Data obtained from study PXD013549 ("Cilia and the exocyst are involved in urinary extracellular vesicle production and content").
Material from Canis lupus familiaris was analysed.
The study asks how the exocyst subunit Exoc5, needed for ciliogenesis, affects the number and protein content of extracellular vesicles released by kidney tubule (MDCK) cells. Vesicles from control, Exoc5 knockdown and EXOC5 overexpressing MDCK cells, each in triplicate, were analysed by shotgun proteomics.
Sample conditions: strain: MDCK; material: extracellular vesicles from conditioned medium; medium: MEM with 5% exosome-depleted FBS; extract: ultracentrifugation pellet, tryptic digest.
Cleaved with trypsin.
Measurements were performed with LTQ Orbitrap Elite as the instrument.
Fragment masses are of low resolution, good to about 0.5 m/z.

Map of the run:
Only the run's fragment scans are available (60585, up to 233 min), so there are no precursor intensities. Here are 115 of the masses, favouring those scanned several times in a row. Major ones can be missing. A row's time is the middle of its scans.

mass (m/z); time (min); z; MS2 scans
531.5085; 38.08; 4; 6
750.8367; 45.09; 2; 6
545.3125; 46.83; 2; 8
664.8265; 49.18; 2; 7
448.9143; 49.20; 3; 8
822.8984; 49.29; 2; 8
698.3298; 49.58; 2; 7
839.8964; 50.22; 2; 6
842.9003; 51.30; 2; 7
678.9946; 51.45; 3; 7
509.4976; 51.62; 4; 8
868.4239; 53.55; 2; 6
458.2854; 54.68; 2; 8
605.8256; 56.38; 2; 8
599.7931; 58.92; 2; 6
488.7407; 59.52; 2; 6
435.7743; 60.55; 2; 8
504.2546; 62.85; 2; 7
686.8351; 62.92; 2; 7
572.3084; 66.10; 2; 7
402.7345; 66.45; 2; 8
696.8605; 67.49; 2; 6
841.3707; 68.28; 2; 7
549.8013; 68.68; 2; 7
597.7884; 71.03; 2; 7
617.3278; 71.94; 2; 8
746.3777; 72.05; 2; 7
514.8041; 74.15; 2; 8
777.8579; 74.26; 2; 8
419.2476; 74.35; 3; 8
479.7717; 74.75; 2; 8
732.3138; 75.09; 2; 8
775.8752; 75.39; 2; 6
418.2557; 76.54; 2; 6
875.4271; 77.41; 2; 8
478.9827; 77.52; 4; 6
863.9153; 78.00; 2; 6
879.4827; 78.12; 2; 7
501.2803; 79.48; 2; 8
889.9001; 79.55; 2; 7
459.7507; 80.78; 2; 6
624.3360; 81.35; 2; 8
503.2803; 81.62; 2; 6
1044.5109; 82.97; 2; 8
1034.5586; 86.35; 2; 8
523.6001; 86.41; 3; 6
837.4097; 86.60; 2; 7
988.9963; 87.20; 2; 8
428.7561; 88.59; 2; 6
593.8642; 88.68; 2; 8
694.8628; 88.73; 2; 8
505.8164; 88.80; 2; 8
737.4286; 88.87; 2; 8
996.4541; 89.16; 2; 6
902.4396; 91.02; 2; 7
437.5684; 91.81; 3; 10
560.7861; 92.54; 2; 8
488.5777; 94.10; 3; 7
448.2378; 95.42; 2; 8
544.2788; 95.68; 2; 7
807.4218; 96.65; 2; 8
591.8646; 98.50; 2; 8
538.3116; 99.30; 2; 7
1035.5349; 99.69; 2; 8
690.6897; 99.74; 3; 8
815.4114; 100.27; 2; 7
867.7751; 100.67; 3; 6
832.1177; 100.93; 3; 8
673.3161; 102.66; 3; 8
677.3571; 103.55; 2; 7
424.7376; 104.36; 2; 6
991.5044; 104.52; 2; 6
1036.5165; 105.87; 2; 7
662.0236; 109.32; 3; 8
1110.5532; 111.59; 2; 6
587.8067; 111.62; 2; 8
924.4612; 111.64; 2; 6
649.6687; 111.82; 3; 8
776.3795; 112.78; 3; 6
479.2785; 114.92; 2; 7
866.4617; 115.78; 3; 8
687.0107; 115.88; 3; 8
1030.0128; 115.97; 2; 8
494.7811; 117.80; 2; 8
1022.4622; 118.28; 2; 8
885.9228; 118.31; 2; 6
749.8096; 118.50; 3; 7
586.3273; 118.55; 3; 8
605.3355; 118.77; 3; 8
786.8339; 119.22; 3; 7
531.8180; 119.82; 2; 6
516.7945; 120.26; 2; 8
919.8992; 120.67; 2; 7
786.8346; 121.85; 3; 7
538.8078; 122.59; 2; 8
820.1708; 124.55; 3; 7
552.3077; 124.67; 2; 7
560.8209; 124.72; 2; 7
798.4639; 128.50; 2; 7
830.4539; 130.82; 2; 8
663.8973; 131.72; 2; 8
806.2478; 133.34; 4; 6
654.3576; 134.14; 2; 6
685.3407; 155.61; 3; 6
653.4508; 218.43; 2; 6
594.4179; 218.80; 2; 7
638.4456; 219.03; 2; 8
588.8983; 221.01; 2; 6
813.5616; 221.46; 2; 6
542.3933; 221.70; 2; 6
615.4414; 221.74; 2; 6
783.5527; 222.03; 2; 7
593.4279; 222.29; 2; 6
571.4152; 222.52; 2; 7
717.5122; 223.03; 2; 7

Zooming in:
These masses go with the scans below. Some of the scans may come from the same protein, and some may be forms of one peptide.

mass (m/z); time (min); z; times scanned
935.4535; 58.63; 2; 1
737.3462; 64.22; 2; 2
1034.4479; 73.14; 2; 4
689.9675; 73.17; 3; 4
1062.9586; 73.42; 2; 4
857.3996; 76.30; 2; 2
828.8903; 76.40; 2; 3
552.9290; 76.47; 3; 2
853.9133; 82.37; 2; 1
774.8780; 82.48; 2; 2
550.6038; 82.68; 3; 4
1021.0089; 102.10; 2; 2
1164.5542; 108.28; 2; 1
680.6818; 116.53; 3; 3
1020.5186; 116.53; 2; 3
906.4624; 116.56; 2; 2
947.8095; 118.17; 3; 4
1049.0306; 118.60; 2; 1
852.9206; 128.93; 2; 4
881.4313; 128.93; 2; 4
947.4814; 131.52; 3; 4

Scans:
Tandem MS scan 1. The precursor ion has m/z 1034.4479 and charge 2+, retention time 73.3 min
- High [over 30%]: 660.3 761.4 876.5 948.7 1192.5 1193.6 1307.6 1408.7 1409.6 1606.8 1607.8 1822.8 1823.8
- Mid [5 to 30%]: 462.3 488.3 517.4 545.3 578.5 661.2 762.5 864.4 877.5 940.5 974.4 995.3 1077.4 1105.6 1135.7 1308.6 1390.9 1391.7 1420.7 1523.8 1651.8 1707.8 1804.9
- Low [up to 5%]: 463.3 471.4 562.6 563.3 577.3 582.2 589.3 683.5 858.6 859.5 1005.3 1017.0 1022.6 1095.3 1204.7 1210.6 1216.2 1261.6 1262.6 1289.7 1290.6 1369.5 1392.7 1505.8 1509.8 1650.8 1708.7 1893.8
Candidate: GDRSEDFGVNDDLADTDAR
Confidence: 0.99
Fragment assignments: 462.3 y4, 463.3 y4 iso1, 517.4 a5, 545.3 b5, 577.3 y5, 660.3 b6, 661.2 b6 iso1, 761.4 y7, 762.5 y7 iso1, 858.6 y8-H2O, 859.5 y8-NH3, 864.4 b8, 876.5 y8, 877.5 y8 iso1, 948.7 y17++, 974.4 y9-NH3, 1077.4 b10, 1105.6 y10, 1192.5 b11, 1193.6 b11 iso1, 1204.7 y11, 1261.6 y12, 1262.6 y12 iso1, 1290.6 b12-NH3, 1307.6 b12, 1308.6 b12 iso1, 1391.7 y13-NH3, 1408.7 y13, 1409.6 y13 iso1, 1420.7 b13, 1505.8 y14-H2O, 1523.8 y14, 1606.8 b15, 1607.8 b15 iso1, 1707.8 b16, 1708.7 b16 iso1, 1822.8 b17, 1823.8 b17 iso1, 1893.8 b18

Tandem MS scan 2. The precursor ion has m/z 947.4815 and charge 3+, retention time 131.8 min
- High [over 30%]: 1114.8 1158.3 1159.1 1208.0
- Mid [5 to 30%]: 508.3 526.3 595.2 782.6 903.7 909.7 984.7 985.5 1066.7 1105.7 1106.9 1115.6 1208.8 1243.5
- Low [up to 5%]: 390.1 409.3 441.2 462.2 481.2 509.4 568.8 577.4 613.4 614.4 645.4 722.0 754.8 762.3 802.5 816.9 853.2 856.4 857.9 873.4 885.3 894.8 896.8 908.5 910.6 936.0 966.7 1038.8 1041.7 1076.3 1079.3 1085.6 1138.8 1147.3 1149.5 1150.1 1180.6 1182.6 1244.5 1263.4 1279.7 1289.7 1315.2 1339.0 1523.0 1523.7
Candidate: GGPGSAVSPYPSFNPSSDVAALHNAITVK
Confidence: 0.90
Fragment assignments: 409.3 b6-H2O, 526.3 b7, 595.2 b8-H2O, 613.4 b8, 645.4 y6, 782.6 y7, 853.2 b18++, 873.4 b10, 903.7 y27-H2O+++, 909.7 y27+++, 936.0 y18++, 966.7 y9, 984.7 y19++, 1114.8 y21++, 1158.3 y22++, 1208.0 y23++, 1243.5 y24++, 1315.2 y26++, 1523.0 y15

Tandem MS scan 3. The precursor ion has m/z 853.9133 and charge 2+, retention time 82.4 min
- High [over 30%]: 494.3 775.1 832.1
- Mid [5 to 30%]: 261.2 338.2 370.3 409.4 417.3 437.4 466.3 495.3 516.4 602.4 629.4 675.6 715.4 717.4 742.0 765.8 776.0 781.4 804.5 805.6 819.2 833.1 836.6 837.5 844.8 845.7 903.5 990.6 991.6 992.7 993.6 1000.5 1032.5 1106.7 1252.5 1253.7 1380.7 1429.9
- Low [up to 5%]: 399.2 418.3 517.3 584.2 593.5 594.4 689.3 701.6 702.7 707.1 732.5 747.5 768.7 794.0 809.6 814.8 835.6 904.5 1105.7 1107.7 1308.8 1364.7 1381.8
Candidate: [+57.0215]-TPAQFDADELRGAMK
Confidence: 0.90
Fragment assignments: 261.2 y2-NH3, 437.4 b4-H2O, 584.2 b5-H2O, 602.4 b5, 675.6 y6, 689.3 a6, 715.4 b13++, 717.4 b6, 775.1 y14++, 804.5 y7, 805.6 y7 iso1, 844.8 p-H2O++, 903.5 b8, 904.5 b8 iso1, 990.6 y9, 991.6 y9 iso1, 1032.5 b9, 1105.7 y10, 1252.5 y11, 1253.7 y11 iso1, 1380.7 y12, 1381.8 y12 iso1

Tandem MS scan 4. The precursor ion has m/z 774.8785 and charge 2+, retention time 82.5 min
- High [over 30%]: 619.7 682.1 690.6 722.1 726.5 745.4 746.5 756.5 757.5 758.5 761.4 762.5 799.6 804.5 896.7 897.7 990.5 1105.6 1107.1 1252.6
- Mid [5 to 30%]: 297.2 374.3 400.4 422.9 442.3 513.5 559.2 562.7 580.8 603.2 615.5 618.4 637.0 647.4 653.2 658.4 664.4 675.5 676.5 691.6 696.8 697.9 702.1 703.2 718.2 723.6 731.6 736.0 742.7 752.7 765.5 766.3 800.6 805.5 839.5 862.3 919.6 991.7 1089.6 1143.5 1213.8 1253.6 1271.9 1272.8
Compared with scan 3, this peptide measures about 158.07 Da lighter. Recurring here: that scan's y6, y7, y9, y10 and y11. Moved by the same mass: scan 3's b6 to 559.2 (b5 here), b8 to 745.4 (b7 here).
Candidate: PAQFDADELRGAMK
Confidence: 0.99
Fragment assignments: 297.2 b3, 559.2 b5, 658.4 y6-NH3, 675.5 y6, 726.5 y13++, 745.4 b7, 804.5 y7, 805.5 y7 iso1, 919.6 y8, 990.5 y9, 1105.6 y10, 1143.5 b10, 1252.6 y11, 1253.6 y11 iso1

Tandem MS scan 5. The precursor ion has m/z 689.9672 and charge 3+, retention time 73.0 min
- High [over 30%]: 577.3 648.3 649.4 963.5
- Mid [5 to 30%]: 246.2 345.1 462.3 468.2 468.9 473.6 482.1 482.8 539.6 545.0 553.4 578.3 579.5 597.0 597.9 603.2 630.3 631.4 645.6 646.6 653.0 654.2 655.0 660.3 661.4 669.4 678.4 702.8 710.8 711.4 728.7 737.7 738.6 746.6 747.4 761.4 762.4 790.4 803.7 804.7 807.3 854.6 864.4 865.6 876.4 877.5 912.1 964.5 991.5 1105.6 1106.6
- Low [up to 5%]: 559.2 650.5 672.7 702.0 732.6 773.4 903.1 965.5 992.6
Same neutral mass as scan 1, at another charge and at about the same time. Recurring here: scan 1's b6, b8, y4, y5, y7, y8 and y10.
Candidate: GDRSEDFGVNDDLADTDAR
Confidence: 0.99
Fragment assignments: 246.2 y2, 462.3 y4, 482.1 b9++, 553.4 y10++, 559.2 y5-H2O, 577.3 y5, 578.3 y5 iso1, 597.0 b11++, 630.3 y6-H2O, 648.3 y6, 649.4 y6 iso1, 654.2 b12++, 660.3 b6, 710.8 b13++, 746.6 b14++, 761.4 y7, 790.4 b7-NH3, 807.3 b7, 854.6 b16++, 864.4 b8, 876.4 y8, 877.5 y8 iso1, 912.1 b17++, 963.5 b9, 964.5 b9 iso1, 991.5 y9, 992.6 y9 iso1, 1105.6 y10, 1106.6 y10 iso1

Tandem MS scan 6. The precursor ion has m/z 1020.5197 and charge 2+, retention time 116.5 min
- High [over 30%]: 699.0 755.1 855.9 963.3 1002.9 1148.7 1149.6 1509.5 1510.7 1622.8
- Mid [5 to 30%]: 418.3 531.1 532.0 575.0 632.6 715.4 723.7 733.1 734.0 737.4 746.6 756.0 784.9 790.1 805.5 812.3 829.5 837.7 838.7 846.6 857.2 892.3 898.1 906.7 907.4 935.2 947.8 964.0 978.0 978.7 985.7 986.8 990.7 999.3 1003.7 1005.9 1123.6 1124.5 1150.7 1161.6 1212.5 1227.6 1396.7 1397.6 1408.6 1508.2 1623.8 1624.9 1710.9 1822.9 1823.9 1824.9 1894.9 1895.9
Candidate: DITSDTSGDYRNALLSLAK
Confidence: 0.99
Fragment assignments: 418.3 y4, 531.1 y5, 532.0 y5 iso1, 575.0 y10++, 632.6 y11++, 699.0 b13++, 715.4 y7, 755.1 y14++, 829.5 y8, 855.9 y16++, 892.3 b9, 906.7 y17++, 963.3 y18++, 985.7 y9, 986.8 y9 iso1, 1148.7 y10, 1149.6 y10 iso1, 1396.7 b13, 1397.6 b13 iso1, 1509.5 b14, 1510.7 b14 iso1, 1622.8 b15, 1710.9 y16, 1822.9 b17, 1823.9 b17 iso1

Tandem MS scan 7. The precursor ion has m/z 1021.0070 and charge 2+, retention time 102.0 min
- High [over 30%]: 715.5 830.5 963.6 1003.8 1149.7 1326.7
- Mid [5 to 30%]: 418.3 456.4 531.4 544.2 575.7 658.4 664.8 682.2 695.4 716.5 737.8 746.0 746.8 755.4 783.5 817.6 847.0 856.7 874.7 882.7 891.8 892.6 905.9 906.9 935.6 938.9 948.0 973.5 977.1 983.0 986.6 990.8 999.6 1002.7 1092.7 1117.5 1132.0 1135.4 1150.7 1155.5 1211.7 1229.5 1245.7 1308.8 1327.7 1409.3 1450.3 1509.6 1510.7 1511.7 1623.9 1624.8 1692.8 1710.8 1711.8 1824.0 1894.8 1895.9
Relative to scan 6, this peptide measures about 0.97 Da heavier. Recurring here: that scan's y4, y5, y7, y14++, y17++ and y18++.
Candidate: DITSDTSGDYRN[+0.9840]ALLSLAK
Confidence: 0.95
Fragment assignments: 418.3 y4, 531.4 y5, 575.7 y10++, 715.5 y7, 716.5 y7 iso1, 755.4 y14++, 830.5 y8, 856.7 y16++, 906.9 y17++, 948.0 b18++, 963.6 y18++, 986.6 y9, 1149.7 y10, 1150.7 y10 iso1, 1211.7 b11, 1326.7 b12, 1327.7 b12 iso1, 1510.7 b14, 1511.7 b14 iso1, 1623.9 b15, 1692.8 b16-H2O, 1710.8 b16, 1711.8 y16, 1824.0 b17, 1894.8 b18, 1895.9 b18 iso1

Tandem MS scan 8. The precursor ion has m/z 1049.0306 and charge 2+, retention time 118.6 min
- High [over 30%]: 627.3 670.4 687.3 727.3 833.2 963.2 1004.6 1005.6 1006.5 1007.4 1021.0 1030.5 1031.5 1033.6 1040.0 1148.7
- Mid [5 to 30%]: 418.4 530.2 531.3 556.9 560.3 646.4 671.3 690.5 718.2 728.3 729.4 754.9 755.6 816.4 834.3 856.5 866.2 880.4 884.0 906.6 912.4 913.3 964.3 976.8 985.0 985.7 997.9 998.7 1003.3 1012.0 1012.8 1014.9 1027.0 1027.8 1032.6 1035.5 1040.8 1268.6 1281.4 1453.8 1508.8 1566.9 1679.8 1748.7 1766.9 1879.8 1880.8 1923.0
Against scan 6, the neutral mass is about 57.02 Da heavier. The peaks in common include that scan's y4, y9, y10, y14++, y17++ and y18++. Moved by the same mass, divided by the ion's charge: that scan's b13 to 1453.8, b13++ to 727.3, b14 to 1566.9, b15 to 1679.8, b17 to 1879.8.
Candidate: [+57.0215]-DITSDTSGDYRNALLSLAK
Confidence: 0.65
Competing matches: D[+57.0215]ITSDTSGDYRNALLSLAK, 0.20
Same sequence; the site is what is uncertain.
Fragment assignments (first sequence): 418.4 y4, 727.3 b13++, 754.9 y14++, 816.4 b8-H2O, 884.0 b16++, 906.6 y17++, 963.2 y18++, 985.7 y9, 1040.0 p-H2O++, 1148.7 y10, 1268.6 b11, 1453.8 b13, 1508.8 y14, 1566.9 b14, 1679.8 b15, 1766.9 b16, 1879.8 b17, 1880.8 b17 iso1, 1923.0 a18

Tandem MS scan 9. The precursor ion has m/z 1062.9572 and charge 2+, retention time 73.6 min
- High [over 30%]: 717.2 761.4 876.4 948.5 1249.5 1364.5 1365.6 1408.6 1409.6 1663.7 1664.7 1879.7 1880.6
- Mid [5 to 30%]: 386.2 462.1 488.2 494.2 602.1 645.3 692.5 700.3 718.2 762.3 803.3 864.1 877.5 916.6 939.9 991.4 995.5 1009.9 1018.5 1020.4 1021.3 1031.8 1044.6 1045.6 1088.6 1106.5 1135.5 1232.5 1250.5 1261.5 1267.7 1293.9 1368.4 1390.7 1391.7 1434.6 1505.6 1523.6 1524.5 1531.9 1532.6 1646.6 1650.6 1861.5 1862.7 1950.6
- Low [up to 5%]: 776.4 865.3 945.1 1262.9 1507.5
Candidate: [+57.0215]-GDRSEDFGVNDDLADTDAR
Confidence: 0.45
Competing matches: GD[+57.0215]RSEDFGVNDDLADTDAR, 0.25
Same sequence; the site is what is uncertain.
Fragment assignments (first sequence): 386.2 b3, 462.1 y4, 602.1 b5, 700.3 b6-NH3, 717.2 b6, 718.2 b6 iso1, 761.4 y7, 762.3 y7 iso1, 876.4 y8, 877.5 y8 iso1, 948.5 y17++, 991.4 y9, 1020.4 b9, 1021.3 b9 iso1, 1106.5 a10, 1232.5 b11-NH3, 1249.5 b11, 1250.5 b11 iso1, 1261.5 y12, 1364.5 b12, 1365.6 b12 iso1, 1408.6 y13, 1409.6 y13 iso1, 1505.6 y14-H2O, 1523.6 y14, 1524.5 y14 iso1, 1646.6 b15-NH3, 1663.7 b15, 1664.7 b15 iso1, 1862.7 b17-NH3, 1879.7 b17, 1880.6 b17 iso1, 1950.6 b18

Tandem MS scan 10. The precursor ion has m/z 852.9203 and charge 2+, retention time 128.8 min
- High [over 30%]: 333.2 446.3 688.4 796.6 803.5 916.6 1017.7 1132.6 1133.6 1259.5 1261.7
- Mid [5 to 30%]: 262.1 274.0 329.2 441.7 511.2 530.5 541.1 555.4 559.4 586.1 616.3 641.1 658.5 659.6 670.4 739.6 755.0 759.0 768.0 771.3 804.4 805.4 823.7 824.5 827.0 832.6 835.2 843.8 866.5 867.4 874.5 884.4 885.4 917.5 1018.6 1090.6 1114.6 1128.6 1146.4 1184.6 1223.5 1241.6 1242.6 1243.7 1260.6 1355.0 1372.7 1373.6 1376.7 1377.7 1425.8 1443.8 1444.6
Candidate: GLGTDEDTLDEILASR
Confidence: 0.99
Fragment assignments: 262.1 y2, 329.2 b4, 333.2 y3, 446.3 y4, 559.4 y5, 670.4 y6-H2O or b7-H2O, 688.4 y6, 739.6 y13++, 768.0 y14++, 771.3 b8-H2O, 803.5 y7, 804.4 y7 iso1, 824.5 y15++, 874.5 a9, 884.4 b9-H2O, 916.6 y8, 917.5 y8 iso1, 1017.7 y9, 1018.6 y9 iso1, 1114.6 y10-H2O, 1128.6 b11-H2O, 1132.6 y10, 1133.6 y10 iso1, 1146.4 b11, 1241.6 b12-H2O, 1242.6 b12-H2O iso1, 1243.7 y11-H2O, 1259.5 b12, 1260.6 b12 iso1, 1261.7 y11, 1372.7 b13, 1373.6 b13 iso1, 1376.7 y12, 1377.7 y12 iso1, 1425.8 b14-H2O, 1443.8 b14, 1444.6 b14 iso1

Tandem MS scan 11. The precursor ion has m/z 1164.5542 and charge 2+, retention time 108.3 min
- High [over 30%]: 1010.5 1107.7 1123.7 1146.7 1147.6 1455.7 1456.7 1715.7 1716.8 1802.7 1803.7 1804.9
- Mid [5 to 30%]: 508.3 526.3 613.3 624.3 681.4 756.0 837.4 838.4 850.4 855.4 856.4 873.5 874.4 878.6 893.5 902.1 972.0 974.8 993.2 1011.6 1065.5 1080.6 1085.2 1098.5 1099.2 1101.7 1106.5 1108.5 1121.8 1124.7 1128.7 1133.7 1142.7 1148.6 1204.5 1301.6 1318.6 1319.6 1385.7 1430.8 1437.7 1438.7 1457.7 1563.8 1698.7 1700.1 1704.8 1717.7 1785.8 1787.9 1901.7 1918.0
Compared with scan 2, the neutral mass is about 512.33 Da lighter. Recurring here: scan 2's b7, b8 and b10. Moved by the same mass, divided by the ion's charge: that scan's y15 to 1010.5 (y10 here), y22++ to 902.1 (y17++ here).
Candidate: GGPGSAVSPYPSFNPSSDVAALHN
Confidence: 0.90
Fragment assignments: 508.3 b7-H2O or y5-NH3, 526.3 b7, 613.3 b8, 624.3 y6, 855.4 b10-H2O, 856.4 b10-H2O iso1, 873.5 b10, 874.4 b10 iso1, 902.1 y17++, 1010.5 y10, 1011.6 y10 iso1, 1098.5 b23++ or y22-H2O++, 1106.5 y11-H2O, 1107.7 y22++, 1204.5 b13, 1301.6 b14-NH3, 1318.6 b14, 1319.6 b14 iso1, 1437.7 y14-H2O, 1455.7 y14, 1456.7 y14 iso1, 1698.7 y16-NH3, 1704.8 b18, 1715.7 y16, 1716.8 y16 iso1, 1785.8 b19-H2O or y17-NH3, 1802.7 y17, 1803.7 b19

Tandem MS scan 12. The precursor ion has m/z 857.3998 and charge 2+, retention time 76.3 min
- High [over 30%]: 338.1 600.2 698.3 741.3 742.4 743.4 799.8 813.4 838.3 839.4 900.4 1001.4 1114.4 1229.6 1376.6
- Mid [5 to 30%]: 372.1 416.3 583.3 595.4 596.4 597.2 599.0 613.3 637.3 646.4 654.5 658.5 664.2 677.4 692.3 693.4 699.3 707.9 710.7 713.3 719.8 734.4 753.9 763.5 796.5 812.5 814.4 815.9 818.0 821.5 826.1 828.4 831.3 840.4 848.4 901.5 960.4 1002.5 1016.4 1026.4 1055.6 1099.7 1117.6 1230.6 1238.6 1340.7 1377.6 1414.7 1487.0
Candidate: DLAK[+57.0215]DITSDTSGDYR
Confidence: 0.85
Fragment assignments: 338.1 y2, 583.3 b5-NH3, 597.2 y5, 600.2 b5, 698.3 y6, 699.3 y6 iso1, 707.9 y12++, 713.3 b6, 743.4 y13++, 799.8 y14++, 813.4 y7, 848.4 p-H2O++, 900.4 y8, 1001.4 y9, 1002.5 y9 iso1, 1016.4 b9, 1114.4 y10, 1117.6 b10, 1229.6 y11, 1230.6 y11 iso1, 1376.6 b13, 1377.6 b13 iso1, 1414.7 y12

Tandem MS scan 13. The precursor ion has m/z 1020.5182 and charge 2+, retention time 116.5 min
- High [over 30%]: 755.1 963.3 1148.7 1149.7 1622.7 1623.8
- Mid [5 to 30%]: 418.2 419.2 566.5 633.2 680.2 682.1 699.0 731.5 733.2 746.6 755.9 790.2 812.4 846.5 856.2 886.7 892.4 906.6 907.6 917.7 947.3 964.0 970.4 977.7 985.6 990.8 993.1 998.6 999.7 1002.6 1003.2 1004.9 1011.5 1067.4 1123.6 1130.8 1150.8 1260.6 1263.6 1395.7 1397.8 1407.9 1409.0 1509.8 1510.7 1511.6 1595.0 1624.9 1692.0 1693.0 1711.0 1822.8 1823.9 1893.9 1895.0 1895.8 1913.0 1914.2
The same precursor as scan 6 and at about the same time. Recurring here: scan 6's y4, y9, y10, y14++, y16, y16++, y17++ and y18++.
Candidate: DITSDTSGDYRNALLSLAK
Confidence: 0.99
Fragment assignments: 418.2 y4, 633.2 b6, 699.0 b13++, 755.1 y14++, 856.2 y16++, 892.4 b9, 906.6 y17++, 963.3 y18++, 985.6 y9, 1011.5 p-H2O++, 1148.7 y10, 1149.7 y10 iso1, 1263.6 y11, 1509.8 b14, 1510.7 b14 iso1, 1622.7 b15, 1623.8 y15, 1624.9 y15 iso1, 1711.0 y16, 1822.8 b17, 1823.9 b17 iso1, 1893.9 b18, 1895.0 b18 iso1

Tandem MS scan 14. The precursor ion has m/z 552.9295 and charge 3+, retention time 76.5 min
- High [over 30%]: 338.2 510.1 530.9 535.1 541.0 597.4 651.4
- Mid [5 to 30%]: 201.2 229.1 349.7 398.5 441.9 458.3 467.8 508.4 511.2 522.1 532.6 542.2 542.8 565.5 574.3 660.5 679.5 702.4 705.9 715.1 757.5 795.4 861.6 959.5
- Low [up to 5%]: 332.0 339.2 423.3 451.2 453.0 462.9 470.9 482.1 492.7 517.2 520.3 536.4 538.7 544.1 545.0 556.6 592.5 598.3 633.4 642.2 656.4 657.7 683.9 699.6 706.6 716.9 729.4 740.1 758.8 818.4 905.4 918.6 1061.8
Relative to scan 12, this peptide measures about 57.02 Da lighter. The peaks in common include that scan's y2 and y5. Shifted by that mass, divided by the ion's charge: scan 12's b6 to 656.4, b9 to 959.5, y12++ to 679.5, y13++ to 715.1.
Candidate: DLAKDITSDTSGDYR
Confidence: 0.99
Fragment assignments: 201.2 a2, 229.1 b2, 338.2 y2, 510.1 y4, 511.2 y4 iso1, 530.9 b10++, 565.5 b11-H2O++, 574.3 b11++, 597.4 y5, 598.3 y5 iso1, 651.4 b13-H2O++, 656.4 b6, 679.5 y12++, 715.1 y13++, 757.5 b7, 959.5 b9

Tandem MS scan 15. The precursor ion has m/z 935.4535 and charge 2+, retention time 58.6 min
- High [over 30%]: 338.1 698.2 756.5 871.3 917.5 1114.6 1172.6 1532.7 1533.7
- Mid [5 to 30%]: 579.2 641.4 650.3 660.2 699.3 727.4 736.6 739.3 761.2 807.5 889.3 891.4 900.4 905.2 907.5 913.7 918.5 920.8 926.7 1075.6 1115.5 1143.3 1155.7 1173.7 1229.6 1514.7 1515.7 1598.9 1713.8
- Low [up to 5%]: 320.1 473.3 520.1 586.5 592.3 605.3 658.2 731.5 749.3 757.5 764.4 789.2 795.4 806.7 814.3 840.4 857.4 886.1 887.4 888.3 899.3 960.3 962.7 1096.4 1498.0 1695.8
Compared with scan 12, the neutral mass is about 156.11 Da heavier. The peaks in common include that scan's y2, y6, y8, y10 and y11. Shifted by that mass: that scan's b5 to 756.5 (b6 here), b9 to 1172.6 (b10 here), b13 to 1532.7 (b14 here).
Candidate: RDLAK[+57.0215]DITSDTSGDYR
Confidence: 0.65
Fragment assignments: 320.1 y2-H2O, 338.1 y2, 579.2 y5-H2O, 641.4 b5, 698.2 y6, 699.3 y6 iso1, 756.5 b6, 757.5 b6 iso1, 795.4 y7-H2O, 857.4 y15++, 900.4 y8, 926.7 p-H2O++, 1114.6 y10, 1115.5 y10 iso1, 1155.7 b10-NH3, 1172.6 b10, 1173.7 b10 iso1, 1229.6 y11, 1514.7 b14-H2O, 1515.7 b14-NH3, 1532.7 b14, 1533.7 b14 iso1, 1598.9 y14, 1713.8 y15

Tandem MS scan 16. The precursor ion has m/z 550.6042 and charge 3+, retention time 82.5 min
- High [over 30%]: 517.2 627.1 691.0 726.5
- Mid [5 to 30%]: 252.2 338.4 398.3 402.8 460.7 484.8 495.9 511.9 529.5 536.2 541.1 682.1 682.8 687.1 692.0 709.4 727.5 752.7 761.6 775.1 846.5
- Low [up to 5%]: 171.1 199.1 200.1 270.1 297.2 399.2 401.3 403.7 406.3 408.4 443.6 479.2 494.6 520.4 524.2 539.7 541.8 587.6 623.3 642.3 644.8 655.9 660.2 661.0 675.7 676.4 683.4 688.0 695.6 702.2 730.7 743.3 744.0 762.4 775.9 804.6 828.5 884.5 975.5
Compared with scan 3, this peptide measures about 57.02 Da lighter. Shared peaks include scan 3's y7 and y14++. Shifted by that mass, divided by the ion's charge: that scan's b6 to 660.2, b8 to 846.5, b9 to 975.5, b13++ to 687.1.
Candidate: TPAQFDADELRGAMK
Confidence: 0.99
Fragment assignments: 171.1 a2, 199.1 b2, 252.2 b3-H2O, 270.1 b3, 338.4 y6++, 398.3 b4, 402.8 y7++, 406.3 y4, 484.8 y13+++, 495.9 y9++, 517.2 y14+++, 627.1 y11++, 660.2 b6, 682.1 y12-H2O++, 687.1 b13++, 691.0 y12++, 726.5 y13++, 775.1 y14++, 804.6 y7, 846.5 b8, 975.5 b9

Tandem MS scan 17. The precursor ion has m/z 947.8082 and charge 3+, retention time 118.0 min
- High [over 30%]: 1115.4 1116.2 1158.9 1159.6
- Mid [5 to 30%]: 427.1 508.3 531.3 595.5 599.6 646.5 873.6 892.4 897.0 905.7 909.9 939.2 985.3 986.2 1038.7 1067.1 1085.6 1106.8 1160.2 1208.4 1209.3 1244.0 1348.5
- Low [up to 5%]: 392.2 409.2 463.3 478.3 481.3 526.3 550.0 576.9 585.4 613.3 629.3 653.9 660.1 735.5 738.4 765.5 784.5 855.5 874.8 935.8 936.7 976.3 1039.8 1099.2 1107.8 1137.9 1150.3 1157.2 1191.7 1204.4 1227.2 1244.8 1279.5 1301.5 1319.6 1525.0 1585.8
Against scan 2, the neutral mass is about 0.98 Da heavier. Shared peaks include that scan's b7, b8, b10, y23++ and y27+++.
Candidate: GGPGSAVSPYPSFNPSSDVAALHN[+0.9840]AITVK
Confidence: 0.90
Fragment assignments: 409.2 b6-H2O, 508.3 b7-H2O, 526.3 b7, 531.3 y5, 595.5 b8-H2O, 613.3 b8, 646.5 y6, 660.1 b14++, 765.5 y7-H2O, 855.5 b10-H2O, 873.6 b10, 909.9 y27+++, 985.3 y19++, 1038.7 y10, 1039.8 y10 iso1, 1115.4 y21++, 1137.9 y11, 1158.9 y22++, 1191.7 b25++, 1208.4 y23++, 1244.0 y24++, 1348.5 b28++

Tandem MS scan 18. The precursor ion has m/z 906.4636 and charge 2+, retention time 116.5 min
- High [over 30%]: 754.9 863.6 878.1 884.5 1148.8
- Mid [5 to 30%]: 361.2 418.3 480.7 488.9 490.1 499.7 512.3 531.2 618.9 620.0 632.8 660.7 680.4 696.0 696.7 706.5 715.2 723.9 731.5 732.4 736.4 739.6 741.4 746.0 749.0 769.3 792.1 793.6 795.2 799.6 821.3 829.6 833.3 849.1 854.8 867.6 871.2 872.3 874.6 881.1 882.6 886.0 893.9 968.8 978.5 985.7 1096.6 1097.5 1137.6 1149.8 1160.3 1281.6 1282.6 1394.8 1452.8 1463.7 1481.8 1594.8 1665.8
Compared with scan 13, the neutral mass is about 228.11 Da lighter. The peaks in common include scan 13's y4, y9, y10 and y14++. Moved by the same mass: that scan's b14 to 1281.6 (b12 here), b15 to 1394.8 (b13 here), b17 to 1594.8 (b15 here), b18 to 1665.8 (b16 here).
Candidate: TSDTSGDYRNALLSLAK
Confidence: 0.99
Fragment assignments: 418.3 y4, 531.2 b6-H2O or y5, 741.4 b14++, 754.9 y14++, 829.6 y8, 985.7 y9, 1148.8 y10, 1149.8 y10 iso1, 1281.6 b12, 1282.6 b12 iso1, 1394.8 b13, 1463.7 b14-H2O, 1481.8 b14, 1594.8 b15, 1665.8 b16

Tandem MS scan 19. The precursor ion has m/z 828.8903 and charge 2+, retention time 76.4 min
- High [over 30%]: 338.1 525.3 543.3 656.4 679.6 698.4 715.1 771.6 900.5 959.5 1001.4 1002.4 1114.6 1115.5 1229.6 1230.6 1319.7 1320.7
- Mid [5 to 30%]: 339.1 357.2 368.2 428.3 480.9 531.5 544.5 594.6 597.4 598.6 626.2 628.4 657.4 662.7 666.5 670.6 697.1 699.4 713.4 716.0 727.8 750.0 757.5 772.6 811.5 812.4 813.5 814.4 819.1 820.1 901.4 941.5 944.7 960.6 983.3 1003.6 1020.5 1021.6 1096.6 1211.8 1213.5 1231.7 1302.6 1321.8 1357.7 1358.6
The same neutral mass as scan 14, at another charge and at about the same time. Recurring here: that scan's b6, b7, b9, y2, y5, y12++ and y13++.
Candidate: DLAKDITSDTSGDYR
Confidence: 0.99
Fragment assignments: 338.1 y2, 428.3 b4, 525.3 b5-H2O, 543.3 b5, 544.5 b5 iso1, 597.4 y5, 628.4 a6, 656.4 b6, 657.4 b6 iso1, 670.6 y12-H2O++, 679.6 y12++, 698.4 y6, 699.4 y6 iso1, 715.1 y13++, 757.5 b7, 771.6 y14++, 813.5 y7, 820.1 p-H2O++, 900.5 y8, 901.4 y8 iso1, 941.5 b9-H2O, 959.5 b9, 960.6 b9 iso1, 983.3 y9-H2O, 1001.4 y9, 1002.4 y9 iso1, 1114.6 y10, 1115.5 y10 iso1, 1229.6 y11, 1230.6 y11 iso1, 1302.6 b13-NH3, 1319.7 b13, 1320.7 b13 iso1, 1357.7 y12

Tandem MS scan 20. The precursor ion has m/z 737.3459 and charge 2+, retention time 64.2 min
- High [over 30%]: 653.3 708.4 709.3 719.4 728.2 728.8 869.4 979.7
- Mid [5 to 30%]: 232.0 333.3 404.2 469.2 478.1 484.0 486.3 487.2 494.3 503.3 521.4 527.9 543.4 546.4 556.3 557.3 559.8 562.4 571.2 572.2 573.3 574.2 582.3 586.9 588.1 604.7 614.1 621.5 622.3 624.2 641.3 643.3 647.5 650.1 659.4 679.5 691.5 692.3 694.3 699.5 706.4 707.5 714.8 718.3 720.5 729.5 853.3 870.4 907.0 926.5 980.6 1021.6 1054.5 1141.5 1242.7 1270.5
Candidate: C[+57.0215]ATSK[+57.0215]PMFFAEK
Confidence: 0.60
Competing matches: C[+57.0215]ATSKPM[+57.0215]FFAEK, 0.10
Same sequence; the site is what is uncertain.
Fragment assignments (first sequence): 232.0 b2, 333.3 b3, 494.3 y4, 527.9 y8++, 588.1 b5-NH3, 624.2 y5-NH3, 641.3 y5, 728.2 p-H2O++, 869.4 y7, 870.4 y7 iso1, 1054.5 y8, 1141.5 y9, 1242.7 y10

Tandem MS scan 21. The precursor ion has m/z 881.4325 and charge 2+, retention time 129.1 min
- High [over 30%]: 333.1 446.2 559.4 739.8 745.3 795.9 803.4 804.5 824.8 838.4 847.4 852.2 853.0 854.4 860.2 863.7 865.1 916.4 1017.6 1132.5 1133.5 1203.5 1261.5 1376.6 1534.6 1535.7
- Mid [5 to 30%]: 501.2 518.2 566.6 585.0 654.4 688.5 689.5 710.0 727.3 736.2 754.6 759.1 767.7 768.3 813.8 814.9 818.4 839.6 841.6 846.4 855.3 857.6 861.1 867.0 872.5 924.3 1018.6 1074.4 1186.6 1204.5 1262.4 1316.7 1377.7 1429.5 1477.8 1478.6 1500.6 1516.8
Compared with scan 10, the neutral mass is about 57.02 Da heavier. Shared peaks include that scan's y6, y7, y8, y9, y10, y11, y12 and y14++. Shifted by that mass: scan 10's b11 to 1203.5, b12 to 1316.7, b14 to 1500.6.
Candidate: [+57.0215]-GLGTDEDTLDEILASR
Confidence: 0.55
Fragment assignments: 333.1 y3, 446.2 y4, 501.2 b5, 559.4 y5, 688.5 y6, 727.3 b7-H2O, 745.3 b7, 768.3 y14++, 803.4 y7, 804.5 y7 iso1, 846.4 b8, 872.5 p-H2O++, 916.4 y8, 1017.6 y9, 1018.6 y9 iso1, 1074.4 b10, 1132.5 y10, 1133.5 y10 iso1, 1203.5 b11, 1204.5 b11 iso1, 1261.5 y11, 1262.4 y11 iso1, 1316.7 b12, 1376.6 y12, 1377.7 y12 iso1, 1477.8 y13, 1478.6 y13 iso1, 1500.6 b14, 1534.6 y14, 1535.7 y14 iso1

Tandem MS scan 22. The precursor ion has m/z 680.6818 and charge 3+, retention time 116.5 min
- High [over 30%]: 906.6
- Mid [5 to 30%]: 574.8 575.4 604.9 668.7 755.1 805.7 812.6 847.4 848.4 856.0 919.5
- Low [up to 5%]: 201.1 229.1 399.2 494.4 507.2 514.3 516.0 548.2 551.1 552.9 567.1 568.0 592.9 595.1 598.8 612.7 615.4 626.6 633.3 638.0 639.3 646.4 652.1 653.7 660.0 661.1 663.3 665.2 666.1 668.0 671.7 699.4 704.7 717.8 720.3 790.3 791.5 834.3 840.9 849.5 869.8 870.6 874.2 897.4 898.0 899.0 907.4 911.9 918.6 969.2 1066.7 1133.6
The same neutral mass as scan 6, at another charge and at about the same time. Recurring here: scan 6's y10++, y14++, y16++ and y17++.
Candidate: DITSDTSGDYRNALLSLAK
Confidence: 0.99
Fragment assignments: 229.1 b2, 574.8 y10++, 604.9 y17+++, 661.1 y12++, 663.3 b12++, 704.7 y13++, 755.1 y14++, 812.6 y15++, 856.0 y16++, 874.2 b9-H2O, 906.6 y17++

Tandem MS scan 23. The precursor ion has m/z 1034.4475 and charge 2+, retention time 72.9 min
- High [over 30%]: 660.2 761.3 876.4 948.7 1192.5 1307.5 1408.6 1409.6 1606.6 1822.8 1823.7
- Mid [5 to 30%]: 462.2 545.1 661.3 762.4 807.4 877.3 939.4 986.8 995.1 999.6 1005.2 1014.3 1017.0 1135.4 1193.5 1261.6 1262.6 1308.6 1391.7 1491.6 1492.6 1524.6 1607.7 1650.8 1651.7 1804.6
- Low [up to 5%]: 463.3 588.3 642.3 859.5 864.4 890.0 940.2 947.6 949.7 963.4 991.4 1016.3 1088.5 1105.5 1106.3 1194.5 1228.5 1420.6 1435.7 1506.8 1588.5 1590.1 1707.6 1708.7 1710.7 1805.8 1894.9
The same neutral mass as scan 5, at another charge and at about the same time. The peaks in common include scan 5's b7, b8, b9, y4, y7, y8, y9 and y10.
Candidate: GDRSEDFGVNDDLADTDAR
Confidence: 0.99
Fragment assignments: 462.2 y4, 463.3 y4 iso1, 545.1 b5, 642.3 b6-H2O, 660.2 b6, 661.3 b6 iso1, 761.3 y7, 807.4 b7, 864.4 b8, 876.4 y8, 877.3 y8 iso1, 939.4 y17-H2O++ or b18-NH3++, 948.7 y17++, 963.4 b9, 991.4 y9, 1088.5 y10-NH3, 1105.5 y10, 1106.3 y10 iso1, 1192.5 b11, 1193.5 b11 iso1, 1261.6 y12, 1262.6 y12 iso1, 1307.5 b12, 1308.6 b12 iso1, 1391.7 y13-NH3, 1408.6 y13, 1409.6 y13 iso1, 1420.6 b13, 1491.6 b14, 1492.6 b14 iso1, 1606.6 b15, 1607.7 b15 iso1, 1707.6 b16, 1708.7 b16 iso1, 1822.8 b17, 1823.7 b17 iso1

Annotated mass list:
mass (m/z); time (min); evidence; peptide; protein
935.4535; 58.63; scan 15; RDLAK[+57.0215]DITSDTSGDYR (uncertain); Annexin (A0A8C0Q5K3), if the peptide is right
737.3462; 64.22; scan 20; C[+57.0215]ATSK[+57.0215]PMFFAEK (uncertain); Annexin (A0A8C0Q5K3), if the peptide is right
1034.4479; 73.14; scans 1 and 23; GDRSEDFGVNDDLADTDAR; Annexin (A0A8C0Q5K3)
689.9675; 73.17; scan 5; GDRSEDFGVNDDLADTDAR; Annexin (A0A8C0Q5K3)
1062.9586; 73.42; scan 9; [+57.0215]-GDRSEDFGVNDDLADTDAR (only a guess); Annexin (A0A8C0Q5K3), if the peptide is right
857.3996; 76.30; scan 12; DLAK[+57.0215]DITSDTSGDYR; Annexin (A0A8C0Q5K3)
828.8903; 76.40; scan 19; DLAKDITSDTSGDYR; Annexin (A0A8C0Q5K3)
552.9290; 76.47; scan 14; DLAKDITSDTSGDYR; Annexin (A0A8C0Q5K3)
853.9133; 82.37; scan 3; [+57.0215]-TPAQFDADELRGAMK; Annexin (A0A8C0Q5K3)
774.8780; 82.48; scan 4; PAQFDADELRGAMK; Annexin (A0A8C0Q5K3)
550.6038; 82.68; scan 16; TPAQFDADELRGAMK; Annexin (A0A8C0Q5K3)
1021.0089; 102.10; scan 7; DITSDTSGDYRN[+0.9840]ALLSLAK; Annexin (A0A8C0Q5K3)
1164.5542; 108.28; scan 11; GGPGSAVSPYPSFNPSSDVAALHN; Annexin (A0A8C0Q5K3)
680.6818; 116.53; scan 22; DITSDTSGDYRNALLSLAK; Annexin (A0A8C0Q5K3)
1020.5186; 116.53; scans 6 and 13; DITSDTSGDYRNALLSLAK; Annexin (A0A8C0Q5K3)
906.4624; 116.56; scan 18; TSDTSGDYRNALLSLAK; Annexin (A0A8C0Q5K3)
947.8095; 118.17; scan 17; GGPGSAVSPYPSFNPSSDVAALHN[+0.9840]AITVK; Annexin (A0A8C0Q5K3)
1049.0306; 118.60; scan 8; [+57.0215]-DITSDTSGDYRNALLSLAK (site uncertain); Annexin (A0A8C0Q5K3)
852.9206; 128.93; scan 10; GLGTDEDTLDEILASR; Annexin (A0A8C0Q5K3)
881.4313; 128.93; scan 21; [+57.0215]-GLGTDEDTLDEILASR (uncertain); Annexin (A0A8C0Q5K3), if the peptide is right
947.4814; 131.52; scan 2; GGPGSAVSPYPSFNPSSDVAALHNAITVK; Annexin (A0A8C0Q5K3)

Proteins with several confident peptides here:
- Scans 1, 2, 3, 4, 5, 6, 7, 8, 10, 11, 12, 13, 14, 16, 17, 18, 19, 22 and 23: 9 peptides of Annexin (A0A8C0Q5K3). These scans cover residues 52-80, 136-166 and 185-226 of its 367 residues. Scans 9, 15, 20 and 21 may belong here too.